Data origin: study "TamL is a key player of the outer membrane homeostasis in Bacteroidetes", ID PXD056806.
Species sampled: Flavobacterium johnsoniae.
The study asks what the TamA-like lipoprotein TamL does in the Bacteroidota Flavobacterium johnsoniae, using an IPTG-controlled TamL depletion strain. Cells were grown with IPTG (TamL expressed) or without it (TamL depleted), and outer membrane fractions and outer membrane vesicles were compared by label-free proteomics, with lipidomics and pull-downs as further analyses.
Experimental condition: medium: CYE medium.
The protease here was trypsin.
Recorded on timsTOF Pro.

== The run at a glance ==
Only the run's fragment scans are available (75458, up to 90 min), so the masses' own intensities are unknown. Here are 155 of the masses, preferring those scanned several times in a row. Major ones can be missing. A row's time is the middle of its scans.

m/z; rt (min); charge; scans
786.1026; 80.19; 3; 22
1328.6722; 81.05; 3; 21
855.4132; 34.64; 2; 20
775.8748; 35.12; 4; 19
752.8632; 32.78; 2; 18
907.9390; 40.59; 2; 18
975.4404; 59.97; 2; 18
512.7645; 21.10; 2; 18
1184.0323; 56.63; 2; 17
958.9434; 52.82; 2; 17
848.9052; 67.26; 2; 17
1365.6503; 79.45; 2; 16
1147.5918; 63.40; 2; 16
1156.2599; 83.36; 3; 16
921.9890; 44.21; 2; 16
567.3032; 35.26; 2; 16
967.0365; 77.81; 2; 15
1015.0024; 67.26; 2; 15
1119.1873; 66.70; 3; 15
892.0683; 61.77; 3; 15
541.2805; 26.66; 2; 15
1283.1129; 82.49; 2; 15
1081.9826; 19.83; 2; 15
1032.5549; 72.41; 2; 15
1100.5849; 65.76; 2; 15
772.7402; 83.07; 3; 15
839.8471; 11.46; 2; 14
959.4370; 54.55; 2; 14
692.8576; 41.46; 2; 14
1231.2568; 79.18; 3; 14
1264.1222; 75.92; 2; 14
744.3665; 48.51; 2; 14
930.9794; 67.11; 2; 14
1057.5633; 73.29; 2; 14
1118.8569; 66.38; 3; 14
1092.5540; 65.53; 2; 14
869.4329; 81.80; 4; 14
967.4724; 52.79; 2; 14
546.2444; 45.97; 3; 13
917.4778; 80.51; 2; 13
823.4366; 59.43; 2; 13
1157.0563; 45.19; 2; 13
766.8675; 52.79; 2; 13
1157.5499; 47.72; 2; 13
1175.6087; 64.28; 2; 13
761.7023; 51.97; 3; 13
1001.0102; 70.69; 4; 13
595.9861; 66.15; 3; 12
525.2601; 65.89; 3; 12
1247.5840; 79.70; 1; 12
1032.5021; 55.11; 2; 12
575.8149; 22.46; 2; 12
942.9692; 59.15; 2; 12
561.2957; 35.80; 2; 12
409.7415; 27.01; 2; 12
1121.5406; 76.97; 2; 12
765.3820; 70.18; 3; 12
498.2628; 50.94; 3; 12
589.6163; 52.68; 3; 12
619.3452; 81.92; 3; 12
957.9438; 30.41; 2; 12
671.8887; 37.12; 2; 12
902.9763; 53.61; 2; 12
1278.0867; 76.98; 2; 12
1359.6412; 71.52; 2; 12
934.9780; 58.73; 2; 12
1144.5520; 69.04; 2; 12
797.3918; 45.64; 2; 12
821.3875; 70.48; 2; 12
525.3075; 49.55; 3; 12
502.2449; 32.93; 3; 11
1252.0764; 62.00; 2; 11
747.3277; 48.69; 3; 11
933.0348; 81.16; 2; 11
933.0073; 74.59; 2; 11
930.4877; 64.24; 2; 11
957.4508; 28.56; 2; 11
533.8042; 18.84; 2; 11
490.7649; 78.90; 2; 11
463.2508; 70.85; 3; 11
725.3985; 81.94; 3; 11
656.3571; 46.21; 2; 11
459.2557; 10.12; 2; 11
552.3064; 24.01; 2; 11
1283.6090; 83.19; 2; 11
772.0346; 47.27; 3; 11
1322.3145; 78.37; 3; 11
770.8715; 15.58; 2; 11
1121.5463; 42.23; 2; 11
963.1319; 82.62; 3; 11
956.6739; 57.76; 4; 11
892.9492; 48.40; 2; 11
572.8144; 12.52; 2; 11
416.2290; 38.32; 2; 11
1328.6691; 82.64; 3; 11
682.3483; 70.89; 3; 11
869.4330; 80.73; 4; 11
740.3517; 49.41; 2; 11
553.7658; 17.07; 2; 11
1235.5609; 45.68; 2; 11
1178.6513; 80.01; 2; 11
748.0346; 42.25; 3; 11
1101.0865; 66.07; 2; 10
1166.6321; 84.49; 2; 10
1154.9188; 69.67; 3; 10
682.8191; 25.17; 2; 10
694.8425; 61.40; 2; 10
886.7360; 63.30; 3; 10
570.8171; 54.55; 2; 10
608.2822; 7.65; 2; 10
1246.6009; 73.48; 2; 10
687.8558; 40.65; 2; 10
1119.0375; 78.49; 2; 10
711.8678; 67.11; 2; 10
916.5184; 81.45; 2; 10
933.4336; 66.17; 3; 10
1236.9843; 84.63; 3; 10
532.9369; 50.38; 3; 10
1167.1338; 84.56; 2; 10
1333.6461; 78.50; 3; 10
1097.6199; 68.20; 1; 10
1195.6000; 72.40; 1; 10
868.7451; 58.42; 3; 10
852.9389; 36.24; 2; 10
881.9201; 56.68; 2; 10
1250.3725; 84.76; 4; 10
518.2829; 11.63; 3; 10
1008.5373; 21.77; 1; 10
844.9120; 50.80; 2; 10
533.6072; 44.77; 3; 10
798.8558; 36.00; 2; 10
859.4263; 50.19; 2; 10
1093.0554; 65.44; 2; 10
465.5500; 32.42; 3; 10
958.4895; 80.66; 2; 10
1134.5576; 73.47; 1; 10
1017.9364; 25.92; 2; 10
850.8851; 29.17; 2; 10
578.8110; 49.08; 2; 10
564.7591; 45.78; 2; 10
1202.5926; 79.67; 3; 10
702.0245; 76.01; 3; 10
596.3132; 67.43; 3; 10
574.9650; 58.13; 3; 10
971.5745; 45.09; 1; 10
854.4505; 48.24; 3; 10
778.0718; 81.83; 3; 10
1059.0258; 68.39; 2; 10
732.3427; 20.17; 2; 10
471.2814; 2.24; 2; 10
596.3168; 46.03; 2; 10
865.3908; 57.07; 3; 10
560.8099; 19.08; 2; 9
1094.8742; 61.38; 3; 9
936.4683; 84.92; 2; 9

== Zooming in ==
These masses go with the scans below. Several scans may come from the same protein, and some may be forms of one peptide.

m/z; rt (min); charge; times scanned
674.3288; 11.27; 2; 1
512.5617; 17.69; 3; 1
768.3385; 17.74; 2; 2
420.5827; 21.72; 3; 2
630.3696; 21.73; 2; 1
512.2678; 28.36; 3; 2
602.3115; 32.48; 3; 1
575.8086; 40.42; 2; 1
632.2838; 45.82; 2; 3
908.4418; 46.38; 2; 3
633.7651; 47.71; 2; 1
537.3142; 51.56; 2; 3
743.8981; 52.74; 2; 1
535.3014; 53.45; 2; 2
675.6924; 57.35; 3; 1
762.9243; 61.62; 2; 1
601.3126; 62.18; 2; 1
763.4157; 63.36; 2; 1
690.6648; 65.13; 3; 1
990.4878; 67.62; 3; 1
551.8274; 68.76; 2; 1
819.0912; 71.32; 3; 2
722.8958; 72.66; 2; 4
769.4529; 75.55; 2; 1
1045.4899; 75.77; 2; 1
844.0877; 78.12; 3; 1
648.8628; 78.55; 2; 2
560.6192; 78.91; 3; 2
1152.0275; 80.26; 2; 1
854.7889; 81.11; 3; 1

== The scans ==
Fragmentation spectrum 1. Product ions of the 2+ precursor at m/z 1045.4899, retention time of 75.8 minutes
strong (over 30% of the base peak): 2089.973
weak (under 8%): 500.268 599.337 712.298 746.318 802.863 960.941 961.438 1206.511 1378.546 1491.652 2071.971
Match: AVLSDILGDEDHLGDMDFK
Posterior probability: 90%
Next best: none found
Source protein: Polyribonucleotide nucleotidyltransferase (pnp, A5FJZ1)
Ions assigned: b6 = 599.337; y6 = 712.298; y13++ = 746.318; y14++ = 802.863; y10 = 1206.511; y12 = 1378.546; y13 = 1491.652; precursor = 2089.973

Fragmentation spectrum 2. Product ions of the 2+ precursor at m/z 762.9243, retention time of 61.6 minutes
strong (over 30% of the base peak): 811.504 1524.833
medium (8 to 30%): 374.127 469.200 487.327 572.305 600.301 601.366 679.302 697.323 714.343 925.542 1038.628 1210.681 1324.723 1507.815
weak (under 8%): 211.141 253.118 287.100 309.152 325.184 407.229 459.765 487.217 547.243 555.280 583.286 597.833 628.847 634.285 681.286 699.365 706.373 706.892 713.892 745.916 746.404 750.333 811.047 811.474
Match: LSNGDLNPINVQIK
Posterior probability: 99%
Next best: none found
Source protein: Uncharacterized conserved protein, DUF58 family, contains vWF domain (SAMN05444388_10635, A0A1M7C4R7)
Ions assigned: internal NGD = 287.100; b5-H2O = 469.200; b5 = 487.217; y4 = 487.327; a6 = 572.305; b6 = 600.301; y5 = 601.366; b7-NH3 = 697.323; y13++ = 706.373; b7 = 714.343; y7 = 811.504; y8 = 925.542; y9 = 1038.628; y11 = 1210.681; y12 = 1324.723; precursor = 1524.833

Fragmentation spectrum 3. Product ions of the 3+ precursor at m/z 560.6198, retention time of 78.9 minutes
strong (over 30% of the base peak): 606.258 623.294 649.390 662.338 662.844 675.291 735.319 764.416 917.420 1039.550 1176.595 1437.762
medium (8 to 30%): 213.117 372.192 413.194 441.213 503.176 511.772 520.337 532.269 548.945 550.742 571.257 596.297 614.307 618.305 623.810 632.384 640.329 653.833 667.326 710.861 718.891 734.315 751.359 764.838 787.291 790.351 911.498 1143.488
Match: ENLFHQFDEIFLK
Posterior probability: 99%
Next best: none found
Source protein: DUF6377 domain-containing protein (SAMN05444388_10787, A0A1M5QNF4)
Ions assigned: internal FHQ = 413.194; y8-NH3++ = 511.772; b5-H2O = 623.294; y5 = 649.390; y10-NH3++ = 653.833; y10++ = 662.338; y10++ M+1 = 662.844; y11++ = 718.891; b6-H2O = 751.359; y6 = 764.416; y7 = 911.498; y8 = 1039.550; b9-NH3 = 1143.488; y9 = 1176.595

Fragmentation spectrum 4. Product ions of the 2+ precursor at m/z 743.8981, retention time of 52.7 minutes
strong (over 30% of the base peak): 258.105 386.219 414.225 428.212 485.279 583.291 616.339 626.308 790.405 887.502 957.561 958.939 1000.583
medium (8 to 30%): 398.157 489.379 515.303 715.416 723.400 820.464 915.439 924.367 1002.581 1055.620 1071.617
Match: GETQALATVTLGT(-18.01)SR
Posterior probability: 20%
Next best: GETQALATVTLGTS(-18.01)R (prob. 15%)
Localization is not certain.
Source protein: Polyribonucleotide nucleotidyltransferase (pnp, A5FJZ1), if the peptide is right
Ions assigned under the best match: y5 = 515.303; y6 = 616.339; y7 = 715.416; y9 = 887.502; y10 = 1000.583; y11 = 1071.617

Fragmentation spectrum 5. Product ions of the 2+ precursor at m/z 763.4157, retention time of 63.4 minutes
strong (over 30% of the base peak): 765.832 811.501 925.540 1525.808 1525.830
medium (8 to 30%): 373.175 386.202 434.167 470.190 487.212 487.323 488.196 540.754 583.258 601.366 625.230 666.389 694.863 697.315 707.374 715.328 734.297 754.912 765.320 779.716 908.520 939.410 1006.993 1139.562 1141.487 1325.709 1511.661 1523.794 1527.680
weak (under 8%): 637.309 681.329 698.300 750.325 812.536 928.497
Relative to scan 2, this peptide measures about 0.98 Da heavier. Recurring here: scan 2's y4, y5, y7 and y8. Shifted by that mass: that scan's b5 to 488.196, b7 to 715.328, y12 to 1325.709.
Match: LSN(+0.98)GDLNPINVQIK
Posterior probability: 95%
Next best: none found
Source protein: Uncharacterized conserved protein, DUF58 family, contains vWF domain (SAMN05444388_10635, A0A1M7C4R7)
Ions assigned: b4 = 373.175; b5-H2O = 470.190; y4 = 487.323; b5 = 488.196; y5 = 601.366; b7-H2O = 697.315; b7-NH3 = 698.300; b7 = 715.328; precursor-NH3++ = 754.912; y7 = 811.501; y8-NH3 = 908.520; y8 = 925.540; y12 = 1325.709

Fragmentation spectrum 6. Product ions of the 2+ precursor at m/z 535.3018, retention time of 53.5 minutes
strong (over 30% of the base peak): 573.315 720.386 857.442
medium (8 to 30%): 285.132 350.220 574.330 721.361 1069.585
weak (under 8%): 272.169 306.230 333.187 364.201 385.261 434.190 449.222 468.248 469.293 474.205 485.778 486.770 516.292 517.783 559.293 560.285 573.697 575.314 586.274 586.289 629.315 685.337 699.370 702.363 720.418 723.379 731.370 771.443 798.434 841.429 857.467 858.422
Match: VIHFGMIPR
Posterior probability: 99%
Next best: none found
Source protein: Magnesium chelatase subunit I (SAMN05444388_10792, A0A1M5QNE8)
Ions assigned: y2 = 272.169; internal HF = 285.132; b3 = 350.220; y3 = 385.261; internal FGMI = 449.222; y4 = 516.292; y5 = 573.315; b6 = 685.337; y6 = 720.386; b7 = 798.434; y7 = 857.442

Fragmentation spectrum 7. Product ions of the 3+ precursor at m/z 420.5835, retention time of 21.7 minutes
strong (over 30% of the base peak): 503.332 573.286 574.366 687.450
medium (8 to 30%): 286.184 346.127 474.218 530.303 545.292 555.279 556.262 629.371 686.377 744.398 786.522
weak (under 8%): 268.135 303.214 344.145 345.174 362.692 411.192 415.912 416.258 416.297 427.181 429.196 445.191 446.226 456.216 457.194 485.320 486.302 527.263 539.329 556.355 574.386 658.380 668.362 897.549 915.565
Match: KTDEVIASLKR
Posterior probability: 99%
Next best: none found
Source protein: DUF6377 domain-containing protein (SAMN05444388_10787, A0A1M5QNF4)
Ions assigned: y2-NH3 = 286.184; y2 = 303.214; internal DEV = 344.145; b3 = 345.174; internal TDE = 346.127; y3 = 416.297; internal TDEV = 445.191; a4 = 446.226; b4-NH3 = 457.194; b4 = 474.218; y4-H2O = 485.320; y4-NH3 = 486.302; y4 = 503.332; a5 = 545.292; b5-H2O = 555.279; b5-NH3 = 556.262; y5-H2O = 556.355; b5 = 573.286; y5 = 574.366; a6 = 658.380; b6-H2O = 668.362; b6 = 686.377; y6 = 687.450; y7 = 786.522; y8-H2O = 897.549; y8 = 915.565

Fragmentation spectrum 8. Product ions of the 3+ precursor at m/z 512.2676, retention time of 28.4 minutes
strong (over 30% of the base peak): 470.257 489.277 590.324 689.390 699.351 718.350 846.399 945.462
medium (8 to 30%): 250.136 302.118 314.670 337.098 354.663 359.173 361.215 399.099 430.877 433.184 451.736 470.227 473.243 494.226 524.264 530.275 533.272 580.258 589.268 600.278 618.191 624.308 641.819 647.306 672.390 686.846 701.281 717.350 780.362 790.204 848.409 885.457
Match: KPFNETEVTQSVR
Posterior probability: 90%
Next best: none found
Source protein: Hypothetical lipoprotein (Fjoh_2799, A5FG54)
Ions assigned: y3 = 361.215; y8-NH3++ = 451.736; b8++ = 473.243; y4 = 489.277; y5 = 590.324; y6 = 689.390; b6-H2O = 699.351; b6 = 717.350; b7 = 846.399; b8 = 945.462

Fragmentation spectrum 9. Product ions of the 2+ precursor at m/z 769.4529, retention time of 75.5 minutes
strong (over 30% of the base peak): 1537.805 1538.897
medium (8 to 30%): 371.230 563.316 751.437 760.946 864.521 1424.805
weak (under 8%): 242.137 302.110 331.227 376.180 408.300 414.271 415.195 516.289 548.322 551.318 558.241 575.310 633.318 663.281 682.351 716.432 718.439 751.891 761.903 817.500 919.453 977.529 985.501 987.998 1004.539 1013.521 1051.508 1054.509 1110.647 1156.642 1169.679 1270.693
Match: IKEGFVLLSSGLFK
Posterior probability: 99%
Next best: none found
Source protein: DUF6377 domain-containing protein (SAMN05444388_10787, A0A1M5QNF4)
Ions assigned: b3 = 371.230; y5 = 551.318; b5 = 575.310; y7 = 751.437; precursor-NH3++ = 760.946; y8 = 864.521; y10 = 1110.647; y13 = 1424.805

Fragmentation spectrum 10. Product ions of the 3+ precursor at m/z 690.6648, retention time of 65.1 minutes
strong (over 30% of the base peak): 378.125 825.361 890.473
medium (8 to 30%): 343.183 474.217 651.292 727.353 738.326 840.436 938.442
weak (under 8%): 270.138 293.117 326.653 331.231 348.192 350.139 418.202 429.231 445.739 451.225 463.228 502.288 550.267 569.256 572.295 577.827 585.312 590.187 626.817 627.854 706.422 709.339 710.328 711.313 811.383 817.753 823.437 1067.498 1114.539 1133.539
Match: QWAQAAAIYELSSSNSESK
Posterior probability: 90%
Next best: none found
Source protein: TPR repeat-containing protein (Fjoh_0488, A5FMN9)
Ions assigned: internal AIY = 348.192; y6 = 651.292; b7-H2O = 709.339; b7-NH3 = 710.328; b7 = 727.353; y7 = 738.326; y8 = 825.361; b8 = 840.436; y9 = 938.442; b10-H2O = 1114.539

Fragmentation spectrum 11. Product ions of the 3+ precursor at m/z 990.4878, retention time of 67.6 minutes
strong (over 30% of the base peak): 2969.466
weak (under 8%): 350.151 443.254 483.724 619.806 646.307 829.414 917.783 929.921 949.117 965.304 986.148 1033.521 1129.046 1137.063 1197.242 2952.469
Match: SIHNGGIEVTEIIDVTPMPHN(+0.98)GC(+57.02)RPPK
Posterior probability: 40%
Next best: none found
Source protein: Small ribosomal subunit protein uS11 (rpsK, A5FN17), if the peptide is right
Ions assigned: y8++ = 483.724; y11++ = 646.307; y7 = 829.414; y20-H2O++ = 1137.063; precursor = 2969.466

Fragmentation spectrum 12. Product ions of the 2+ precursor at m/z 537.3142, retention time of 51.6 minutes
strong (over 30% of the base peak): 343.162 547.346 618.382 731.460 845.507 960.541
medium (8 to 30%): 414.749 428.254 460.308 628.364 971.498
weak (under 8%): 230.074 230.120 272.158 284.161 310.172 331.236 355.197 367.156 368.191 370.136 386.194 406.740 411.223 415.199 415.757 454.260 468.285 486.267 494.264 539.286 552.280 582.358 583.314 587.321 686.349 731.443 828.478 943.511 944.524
Match: LDNLASITVK
Posterior probability: 99%
Next best: none found
Source protein: Aspartate kinase (SAMN05444388_101735, A0A1M5H7T5)
Ions assigned: b3 = 343.162; y8-NH3++ = 414.749; y4 = 460.308; y5 = 547.346; y6 = 618.382; y7 = 731.460; y8-NH3 = 828.478; y8 = 845.507; y9-NH3 = 943.511; y9 = 960.541

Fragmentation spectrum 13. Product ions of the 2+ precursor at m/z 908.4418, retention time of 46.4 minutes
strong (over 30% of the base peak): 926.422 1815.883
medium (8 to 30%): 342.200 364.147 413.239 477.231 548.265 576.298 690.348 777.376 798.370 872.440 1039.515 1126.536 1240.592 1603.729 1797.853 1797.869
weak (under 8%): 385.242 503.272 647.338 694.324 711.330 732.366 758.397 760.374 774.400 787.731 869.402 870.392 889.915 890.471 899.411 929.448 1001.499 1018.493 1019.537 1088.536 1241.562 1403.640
Match: IVEAYNSIGASYANTDK
Posterior probability: 55%
Next best: VIEAYNSIGASYANTDK (prob. 40%)
Another sequence also explains some of the peaks.
Source protein: TPR repeat-containing protein (Fjoh_0488, A5FMN9), if the peptide is right
Ions assigned under the best match: b3 = 342.200; a4 = 385.242; b4 = 413.239; y4 = 477.231; y5 = 548.265; b5 = 576.298; b6 = 690.348; y6 = 711.330; b7 = 777.376; y7 = 798.370; y8 = 869.402; b8-H2O = 872.440; b8 = 890.471; y9 = 926.422; b10-NH3 = 1001.499; y10 = 1039.515; b11-NH3 = 1088.536; y11 = 1126.536; y12 = 1240.592; y13 = 1403.640; y15 = 1603.729; precursor = 1815.883

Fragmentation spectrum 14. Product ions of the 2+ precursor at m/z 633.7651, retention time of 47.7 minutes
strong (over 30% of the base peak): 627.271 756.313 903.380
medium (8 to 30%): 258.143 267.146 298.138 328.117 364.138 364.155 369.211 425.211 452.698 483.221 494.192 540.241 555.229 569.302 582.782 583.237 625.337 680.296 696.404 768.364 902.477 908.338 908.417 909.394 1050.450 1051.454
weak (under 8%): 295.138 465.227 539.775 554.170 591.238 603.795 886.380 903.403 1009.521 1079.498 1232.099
Match: TDFFESDYSR
Posterior probability: 99%
Next best: none found
Source protein: Uncharacterized conserved protein, DUF58 family, contains vWF domain (SAMN05444388_10635, A0A1M7C4R7)
Ions assigned: b3 = 364.155; y3 = 425.211; y4 = 540.241; y9++ = 583.237; y5 = 627.271; y6 = 756.313; y7 = 903.380; y8 = 1050.450; y8 M+1 = 1051.454

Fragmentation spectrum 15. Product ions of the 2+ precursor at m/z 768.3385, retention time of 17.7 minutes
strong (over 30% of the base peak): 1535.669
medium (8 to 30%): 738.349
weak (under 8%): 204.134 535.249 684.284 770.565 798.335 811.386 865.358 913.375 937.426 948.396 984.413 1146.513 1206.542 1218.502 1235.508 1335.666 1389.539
Match: GIC(+57.02)HMQAN(+0.98)AYANGK
Posterior probability: 80%
Next best: none found
Source protein: Multifunctional fusion protein (fabZ, A5FFU1), if the peptide is right
Ions assigned: y2 = 204.134; y5-NH3 = 535.249; y7 = 738.349; b7 = 798.335; b8 = 913.375; y9 = 937.426; b9 = 984.413; b11 = 1218.502; precursor = 1535.669

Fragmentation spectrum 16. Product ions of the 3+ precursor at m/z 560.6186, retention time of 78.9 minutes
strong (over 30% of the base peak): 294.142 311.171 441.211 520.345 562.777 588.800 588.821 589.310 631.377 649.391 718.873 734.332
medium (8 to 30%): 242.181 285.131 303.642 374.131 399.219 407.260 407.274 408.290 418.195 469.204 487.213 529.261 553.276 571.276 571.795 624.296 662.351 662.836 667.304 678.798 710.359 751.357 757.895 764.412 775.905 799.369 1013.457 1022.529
The same precursor as scan 3 and at about the same time. Recurring here: that scan's y5, y6 and y10++.
Match: ENLFHQFDEIFLK
Posterior probability: 99%
Next best: none found
Source protein: DUF6377 domain-containing protein (SAMN05444388_10787, A0A1M5QNF4)
Ions assigned: y3 = 407.260; b4-NH3 = 487.213; y4 = 520.345; y9++ = 588.800; y5-H2O = 631.377; y5 = 649.391; y10++ = 662.351; y11-NH3++ = 710.359; y11++ = 718.873; b6-H2O = 751.357; y6 = 764.412; y12++ = 775.905; b8-H2O = 1013.457; y8-NH3 = 1022.529

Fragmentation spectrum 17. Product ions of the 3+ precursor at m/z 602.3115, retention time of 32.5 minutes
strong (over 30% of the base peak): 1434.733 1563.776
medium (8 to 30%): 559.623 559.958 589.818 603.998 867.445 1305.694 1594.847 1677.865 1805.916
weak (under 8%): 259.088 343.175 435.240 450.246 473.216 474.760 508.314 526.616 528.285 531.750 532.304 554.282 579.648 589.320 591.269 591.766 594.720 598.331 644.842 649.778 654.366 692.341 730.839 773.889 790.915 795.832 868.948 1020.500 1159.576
Match: AGIEEQDANRNVYVVK
Posterior probability: 90%
Next best: none found
Source protein: Multifunctional fusion protein (fabZ, A5FFU1)
Ions assigned: y4 = 508.314; y14+++ = 559.623; y14+++ M+1 = 559.958; y10++ = 589.320; y10++ M+1 = 589.818; y11-NH3++ = 644.842; b13++ = 730.839; y15++ = 867.445; y11 = 1305.694; y12 = 1434.733; y13 = 1563.776

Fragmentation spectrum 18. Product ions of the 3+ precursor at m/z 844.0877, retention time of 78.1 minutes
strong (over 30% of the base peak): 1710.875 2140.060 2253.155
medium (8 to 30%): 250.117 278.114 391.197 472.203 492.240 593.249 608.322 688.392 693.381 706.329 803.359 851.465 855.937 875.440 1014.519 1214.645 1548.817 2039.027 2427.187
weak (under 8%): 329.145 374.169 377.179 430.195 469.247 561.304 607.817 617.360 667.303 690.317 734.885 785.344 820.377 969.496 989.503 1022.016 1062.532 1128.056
Match: NYLTDNVYYGISLYYANLDKK
Posterior probability: 90%
Next best: none found
Source protein: TPR repeat-containing protein (Fjoh_0488, A5FMN9)
Ions assigned: a2 = 250.117; b2 = 278.114; internal DNV = 329.145; b3-NH3 = 374.169; internal NVY = 377.179; b3 = 391.197; internal TDNV = 430.195; b4 = 492.240; y10++ = 607.817; y5 = 617.360; y6 = 688.392; b7-NH3 = 803.359; b7 = 820.377; y7 = 851.465; y14++ = 855.937; y8 = 1014.519; y10 = 1214.645; y14 = 1710.875; y17 = 2039.027; y18 = 2140.060; y19 = 2253.155

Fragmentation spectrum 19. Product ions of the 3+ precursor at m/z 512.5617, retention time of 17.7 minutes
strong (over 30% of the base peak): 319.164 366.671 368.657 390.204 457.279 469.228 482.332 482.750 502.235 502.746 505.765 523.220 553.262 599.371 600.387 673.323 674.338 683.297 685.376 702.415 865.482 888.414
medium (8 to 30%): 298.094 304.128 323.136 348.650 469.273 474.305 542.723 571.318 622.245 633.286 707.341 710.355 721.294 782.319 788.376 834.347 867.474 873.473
Match: GIC(+57.02)HMQANAYAN(+0.98)GK
Posterior probability: 55%
Next best: none found
Source protein: Multifunctional fusion protein (fabZ, A5FFU1), if the peptide is right
Ions assigned: y3 = 319.164; y4 = 390.204; y9++ = 469.228; y5 = 553.262; y12++ = 683.297

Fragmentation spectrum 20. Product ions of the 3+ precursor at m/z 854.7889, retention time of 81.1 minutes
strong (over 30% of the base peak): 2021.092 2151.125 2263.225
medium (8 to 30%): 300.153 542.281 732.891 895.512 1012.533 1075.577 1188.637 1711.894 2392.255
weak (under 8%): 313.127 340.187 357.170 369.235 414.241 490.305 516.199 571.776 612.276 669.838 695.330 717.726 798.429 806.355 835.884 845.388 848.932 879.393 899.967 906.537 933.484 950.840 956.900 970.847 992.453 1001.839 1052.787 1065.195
Match: AVELEPLVVEELGDYGKELFGKK
Posterior probability: 90%
Next best: none found
Source protein: TPR repeat-containing protein (Fjoh_0488, A5FMN9)
Ions assigned: b3 = 300.153; internal LEP = 340.187; b5 = 542.281; y8 = 906.537; y19++ = 1075.577; y15 = 1711.894; y18 = 2021.092; y20 = 2263.225; y21 = 2392.255

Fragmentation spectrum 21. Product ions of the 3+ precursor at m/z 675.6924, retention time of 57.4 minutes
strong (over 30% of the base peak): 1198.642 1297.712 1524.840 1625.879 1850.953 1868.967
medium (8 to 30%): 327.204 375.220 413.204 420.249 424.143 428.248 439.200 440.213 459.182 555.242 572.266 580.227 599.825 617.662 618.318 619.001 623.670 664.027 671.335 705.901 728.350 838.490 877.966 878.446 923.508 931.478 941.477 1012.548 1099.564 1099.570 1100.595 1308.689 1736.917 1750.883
Match: GVNETNIVVSSSVNHLVEK
Posterior probability: 99%
Next best: none found
Source protein: Aspartate kinase (SAMN05444388_101735, A0A1M5H7T5)
Ions assigned: internal NIV = 327.204; y3 = 375.220; internal TNIV = 428.248; internal NETN = 459.182; y11++ = 599.825; y13++ = 705.901; b7 = 728.350; y7 = 838.490; y16++ = 877.966; b18-NH3++ = 931.478; y9 = 1012.548; y10 = 1099.570; y11 = 1198.642; y12 = 1297.712; y14 = 1524.840; y15 = 1625.879; y16-H2O = 1736.917; y17-H2O = 1850.953; y17 = 1868.967

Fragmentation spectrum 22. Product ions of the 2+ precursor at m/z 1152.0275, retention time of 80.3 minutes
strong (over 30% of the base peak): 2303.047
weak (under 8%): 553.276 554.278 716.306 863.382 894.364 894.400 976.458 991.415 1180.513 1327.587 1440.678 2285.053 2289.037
Match: MPLDMQFIFTANPEDYTNR
Posterior probability: 90%
Next best: none found
Source protein: Magnesium chelatase subunit I (SAMN05444388_10792, A0A1M5QNE8)
Ions assigned: y4 = 553.276; b6 = 716.306; b7 = 863.382; y7 = 894.400; b8 = 976.458; y8-NH3 = 991.415; y10 = 1180.513; y11 = 1327.587; y12 = 1440.678; precursor = 2303.047

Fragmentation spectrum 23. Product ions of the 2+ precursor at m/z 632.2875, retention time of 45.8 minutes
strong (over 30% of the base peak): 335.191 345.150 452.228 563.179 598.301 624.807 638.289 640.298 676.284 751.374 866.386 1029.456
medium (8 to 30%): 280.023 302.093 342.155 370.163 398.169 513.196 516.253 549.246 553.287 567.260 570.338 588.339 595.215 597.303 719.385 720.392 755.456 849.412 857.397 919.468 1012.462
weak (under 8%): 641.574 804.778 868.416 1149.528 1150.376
Match: AYYDLADYNR
Posterior probability: 99%
Next best: none found
Source protein: DUF6377 domain-containing protein (SAMN05444388_10787, A0A1M5QNF4)
Ions assigned: b3 = 398.169; y3 = 452.228; b4 = 513.196; y4-H2O = 549.246; y4 = 567.260; y5 = 638.289; y6 = 751.374; y7 = 866.386; y8 = 1029.456

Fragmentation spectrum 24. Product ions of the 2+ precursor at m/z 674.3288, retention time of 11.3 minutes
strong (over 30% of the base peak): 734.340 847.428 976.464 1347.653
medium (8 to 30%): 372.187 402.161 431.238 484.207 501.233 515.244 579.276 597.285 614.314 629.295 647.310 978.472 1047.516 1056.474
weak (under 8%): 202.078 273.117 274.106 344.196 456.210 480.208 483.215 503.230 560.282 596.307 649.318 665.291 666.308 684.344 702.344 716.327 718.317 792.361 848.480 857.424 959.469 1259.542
Match: VSNAEISSEQQR
Posterior probability: 99%
Next best: none found
Source protein: Hypothetical lipoprotein (Fjoh_2799, A5FG54)
Ions assigned: internal SNA = 273.117; a4 = 344.196; b4 = 372.187; internal SNAE = 402.161; y3 = 431.238; b5-H2O = 483.215; b5-NH3 = 484.207; b5 = 501.233; y9-H2O++ = 515.244; y4 = 560.282; b6-H2O = 596.307; b6-NH3 = 597.285; b6 = 614.314; y5-H2O = 629.295; y5 = 647.310; y6-H2O = 716.327; y6 = 734.340; y7 = 847.428; y8 = 976.464; y9 = 1047.516; precursor = 1347.653

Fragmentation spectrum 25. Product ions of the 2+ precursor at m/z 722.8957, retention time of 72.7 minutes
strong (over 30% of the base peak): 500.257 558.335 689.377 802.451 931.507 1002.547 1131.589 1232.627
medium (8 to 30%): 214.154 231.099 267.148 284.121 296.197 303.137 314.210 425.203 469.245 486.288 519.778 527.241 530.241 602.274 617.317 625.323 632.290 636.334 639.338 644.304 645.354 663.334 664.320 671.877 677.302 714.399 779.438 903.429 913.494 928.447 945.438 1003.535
Match: LVTEAELMAQIAR
Posterior probability: 99%
Next best: none found
Source protein: Multifunctional fusion protein (fabZ, A5FFU1)
Ions assigned: internal TE = 231.099; b3-H2O = 296.197; b3 = 314.210; y5 = 558.335; b6-H2O = 625.323; y6 = 689.377; y7 = 802.451; y8-H2O = 913.494; y8 = 931.507; y9 = 1002.547; y10 = 1131.589; y11 = 1232.627

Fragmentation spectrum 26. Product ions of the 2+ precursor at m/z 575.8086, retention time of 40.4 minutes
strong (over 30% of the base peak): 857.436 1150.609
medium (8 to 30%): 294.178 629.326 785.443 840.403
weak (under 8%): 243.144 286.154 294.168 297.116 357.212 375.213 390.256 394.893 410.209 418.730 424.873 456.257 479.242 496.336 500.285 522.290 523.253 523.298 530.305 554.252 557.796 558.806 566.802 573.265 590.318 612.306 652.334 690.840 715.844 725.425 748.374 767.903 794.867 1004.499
Match: RLTEELDFK
Posterior probability: 90%
Next best: none found
Source protein: Aspartate kinase (SAMN05444388_101735, A0A1M5H7T5)
Ions assigned: y2 = 294.178; b4 = 500.285; y4 = 522.290; precursor-H2O++ = 566.802; b5-NH3 = 612.306; b5 = 629.326; b7-NH3 = 840.403; b7 = 857.436; b8 = 1004.499; precursor = 1150.609

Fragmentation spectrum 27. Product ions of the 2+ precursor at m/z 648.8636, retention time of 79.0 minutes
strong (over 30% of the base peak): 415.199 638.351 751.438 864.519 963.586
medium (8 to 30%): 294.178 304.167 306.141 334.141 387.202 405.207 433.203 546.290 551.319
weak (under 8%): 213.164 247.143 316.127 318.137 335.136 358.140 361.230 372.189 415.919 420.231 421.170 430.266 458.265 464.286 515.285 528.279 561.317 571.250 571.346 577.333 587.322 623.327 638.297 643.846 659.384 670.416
Against scan 9, the neutral mass is about 241.18 Da lighter. The peaks in common include scan 9's y5, y7 and y8. Moved by the same mass: scan 9's b5 to 334.141 (b3 here).
Match: EGFVLLSSGLFK
Posterior probability: 99%
Next best: none found
Source protein: DUF6377 domain-containing protein (SAMN05444388_10787, A0A1M5QNF4)
Ions assigned: internal FV = 247.143; y2 = 294.178; internal GFV = 304.167; a3 = 306.141; b3-H2O = 316.127; b3 = 334.141; b4-H2O = 415.199; b4 = 433.203; y4 = 464.286; b5-H2O = 528.279; b5 = 546.290; y5 = 551.319; y6 = 638.351; b6 = 659.384; y7 = 751.438; y8 = 864.519; y9 = 963.586

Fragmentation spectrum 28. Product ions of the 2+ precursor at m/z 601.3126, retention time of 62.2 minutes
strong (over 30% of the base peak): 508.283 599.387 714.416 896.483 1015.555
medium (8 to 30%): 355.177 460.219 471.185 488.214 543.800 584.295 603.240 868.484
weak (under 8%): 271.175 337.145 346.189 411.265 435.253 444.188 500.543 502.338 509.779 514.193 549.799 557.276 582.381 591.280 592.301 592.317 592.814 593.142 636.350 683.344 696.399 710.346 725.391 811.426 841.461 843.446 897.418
Match: DAFT(-18.01)ADPTLLR
Posterior probability: 85%
Next best: none found
Source protein: TPR repeat-containing protein (Fjoh_0488, A5FMN9)
Ions assigned: y2-NH3 = 271.175; a5 = 460.219; b5 = 488.214; y4 = 502.338; y9++ = 508.283; y10++ = 543.800; y5 = 599.387; b6 = 603.240; y6-H2O = 696.399; y6 = 714.416; y8 = 868.484; y9 = 1015.555

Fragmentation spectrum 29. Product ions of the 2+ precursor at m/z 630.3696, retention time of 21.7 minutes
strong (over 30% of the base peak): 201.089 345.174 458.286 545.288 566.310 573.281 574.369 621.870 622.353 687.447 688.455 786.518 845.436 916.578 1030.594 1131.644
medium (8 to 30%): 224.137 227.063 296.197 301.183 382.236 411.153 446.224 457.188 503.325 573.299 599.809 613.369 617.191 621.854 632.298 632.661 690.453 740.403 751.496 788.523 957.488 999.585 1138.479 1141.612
The same neutral mass as scan 7, in a different charge state and at about the same time. Shared peaks include scan 7's b3, b5, y4, y5, y6 and y7.
Match: KTDEVIASLKR
Posterior probability: 99%
Next best: none found
Source protein: DUF6377 domain-containing protein (SAMN05444388_10787, A0A1M5QNF4)
Ions assigned: b3 = 345.174; b4-NH3 = 457.188; y8++ = 458.286; y4 = 503.325; a5 = 545.288; b5 = 573.281; y5 = 574.369; precursor-NH3++ = 621.854; y6 = 687.447; y7 = 786.518; y9 = 1030.594; y10 = 1131.644

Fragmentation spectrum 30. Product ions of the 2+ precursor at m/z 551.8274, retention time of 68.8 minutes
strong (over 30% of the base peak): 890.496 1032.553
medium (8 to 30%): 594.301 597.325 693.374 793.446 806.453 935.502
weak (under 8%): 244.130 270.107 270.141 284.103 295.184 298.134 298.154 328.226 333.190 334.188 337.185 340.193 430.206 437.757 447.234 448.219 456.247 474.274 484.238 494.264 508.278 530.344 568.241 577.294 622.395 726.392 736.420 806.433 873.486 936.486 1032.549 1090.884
Match: VLPGDTLIFK
Posterior probability: 90%
Next best: none found
Source protein: Multifunctional fusion protein (fabZ, A5FFU1)
Ions assigned: internal PGD = 270.107; internal TLI = 328.226; internal PGDTL = 484.238; internal PGDTLI = 597.325; y6 = 736.420; y7 = 793.446; y8-NH3 = 873.486; y8 = 890.496
Further peaks fit a co-eluting peptide: APEIVFNWK [z=2] - y2 = 333.190; y3 = 447.234; y4 = 594.301; y5 = 693.374; y6 = 806.453; y7 = 935.502; y8 = 1032.549

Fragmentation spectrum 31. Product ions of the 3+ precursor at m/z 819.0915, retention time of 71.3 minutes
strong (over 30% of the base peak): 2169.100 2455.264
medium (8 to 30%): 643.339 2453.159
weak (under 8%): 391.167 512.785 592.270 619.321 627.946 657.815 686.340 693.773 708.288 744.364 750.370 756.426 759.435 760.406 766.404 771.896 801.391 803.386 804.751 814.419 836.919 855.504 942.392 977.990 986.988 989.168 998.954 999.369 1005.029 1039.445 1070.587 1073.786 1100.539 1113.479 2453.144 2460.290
Match: TGKPVFEGVHGFENTVIPELER
Posterior probability: 90%
Next best: none found
Source protein: Magnesium chelatase subunit I (SAMN05444388_10792, A0A1M5QNE8)
Ions assigned: y5 = 643.339; b14++ = 750.370; y6 = 756.426; y20+++ = 766.404; y7 = 855.504; y17-H2O++ = 977.990; y17++ = 986.988; y9 = 1070.587; y19 = 2169.100; precursor = 2455.264

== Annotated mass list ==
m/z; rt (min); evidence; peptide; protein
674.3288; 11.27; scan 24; VSNAEISSEQQR; Hypothetical lipoprotein (A5FG54)
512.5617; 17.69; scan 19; GIC(+57.02)HMQANAYAN(+0.98)GK (uncertain); fabZ, if the peptide is right
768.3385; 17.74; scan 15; GIC(+57.02)HMQAN(+0.98)AYANGK (uncertain); fabZ, if the peptide is right
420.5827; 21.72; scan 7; KTDEVIASLKR; DUF6377 domain-containing protein (A0A1M5QNF4)
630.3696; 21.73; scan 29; KTDEVIASLKR; DUF6377 domain-containing protein (A0A1M5QNF4)
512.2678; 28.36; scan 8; KPFNETEVTQSVR; Hypothetical lipoprotein (A5FG54)
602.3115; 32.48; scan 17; AGIEEQDANRNVYVVK; fabZ
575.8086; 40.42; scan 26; RLTEELDFK; Aspartate kinase (A0A1M5H7T5)
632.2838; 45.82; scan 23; AYYDLADYNR; DUF6377 domain-containing protein (A0A1M5QNF4)
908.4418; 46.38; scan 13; IVEAYNSIGASYANTDK (uncertain); TPR repeat-containing protein (A5FMN9), if the peptide is right
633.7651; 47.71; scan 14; TDFFESDYSR; Uncharacterized conserved protein, DUF58 family, contains vWF domain (A0A1M7C4R7)
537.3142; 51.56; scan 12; LDNLASITVK; Aspartate kinase (A0A1M5H7T5)
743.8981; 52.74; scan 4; GETQALATVTLGT(-18.01)SR (only a guess); pnp, if the peptide is right
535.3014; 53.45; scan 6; VIHFGMIPR; Magnesium chelatase subunit I (A0A1M5QNE8)
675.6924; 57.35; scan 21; GVNETNIVVSSSVNHLVEK; Aspartate kinase (A0A1M5H7T5)
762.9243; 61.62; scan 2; LSNGDLNPINVQIK; Uncharacterized conserved protein, DUF58 family, contains vWF domain (A0A1M7C4R7)
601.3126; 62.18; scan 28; DAFT(-18.01)ADPTLLR; TPR repeat-containing protein (A5FMN9)
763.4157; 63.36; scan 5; LSN(+0.98)GDLNPINVQIK; Uncharacterized conserved protein, DUF58 family, contains vWF domain (A0A1M7C4R7)
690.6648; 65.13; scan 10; QWAQAAAIYELSSSNSESK; TPR repeat-containing protein (A5FMN9)
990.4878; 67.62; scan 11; SIHNGGIEVTEIIDVTPMPHN(+0.98)GC(+57.02)RPPK (only a guess); rpsK, if the peptide is right
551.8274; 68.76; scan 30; VLPGDTLIFK; fabZ
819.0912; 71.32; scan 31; TGKPVFEGVHGFENTVIPELER; Magnesium chelatase subunit I (A0A1M5QNE8)
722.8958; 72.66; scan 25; LVTEAELMAQIAR; fabZ
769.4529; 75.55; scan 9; IKEGFVLLSSGLFK; DUF6377 domain-containing protein (A0A1M5QNF4)
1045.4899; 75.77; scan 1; AVLSDILGDEDHLGDMDFK; pnp
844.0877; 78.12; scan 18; NYLTDNVYYGISLYYANLDKK; TPR repeat-containing protein (A5FMN9)
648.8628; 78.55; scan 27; EGFVLLSSGLFK; DUF6377 domain-containing protein (A0A1M5QNF4)
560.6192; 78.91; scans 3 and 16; ENLFHQFDEIFLK; DUF6377 domain-containing protein (A0A1M5QNF4)
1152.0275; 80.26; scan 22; MPLDMQFIFTANPEDYTNR; Magnesium chelatase subunit I (A0A1M5QNE8)
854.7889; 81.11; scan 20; AVELEPLVVEELGDYGKELFGKK; TPR repeat-containing protein (A5FMN9)

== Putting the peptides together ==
- Scans 2, 5 and 14: 2 peptides of Uncharacterized conserved protein, DUF58 family, contains vWF domain (SAMN05444388_10635, A0A1M7C4R7). These scans cover residues 72-85 and 315-324 of its 443 residues.
- Scans 3, 7, 9, 16, 23, 27 and 29: 5 peptides of DUF6377 domain-containing protein (SAMN05444388_10787, A0A1M5QNF4). These scans cover residues 109-122, 151-160, 417-427 and 435-447 of its 532 residues.
- Scans 6, 22 and 31: 3 peptides of Magnesium chelatase subunit I (SAMN05444388_10792, A0A1M5QNE8). These scans cover residues 36-57, 167-175 and 215-233 of its 487 residues.
- Scans 8 and 24: 2 peptides of Hypothetical lipoprotein (Fjoh_2799, A5FG54). These scans cover residues 36-47 and 66-78 of its 161 residues.
- Scans 10, 18, 20 and 28: 4 peptides of TPR repeat-containing protein (Fjoh_0488, A5FMN9). These scans cover residues 183-193 and 375-437 of its 556 residues. Scan 13 may belong here too.
- Scans 12, 21 and 26: 3 peptides of Aspartate kinase (SAMN05444388_101735, A0A1M5H7T5). These scans cover residues 59-67, 123-141 and 152-161 of its 218 residues.
- Scans 17, 25 and 30: 3 peptides of Multifunctional fusion protein (fabZ, A5FFU1). These scans cover residues 120-135, 418-427 and 451-463 of its 465 residues. Scans 15 and 19 may belong here too.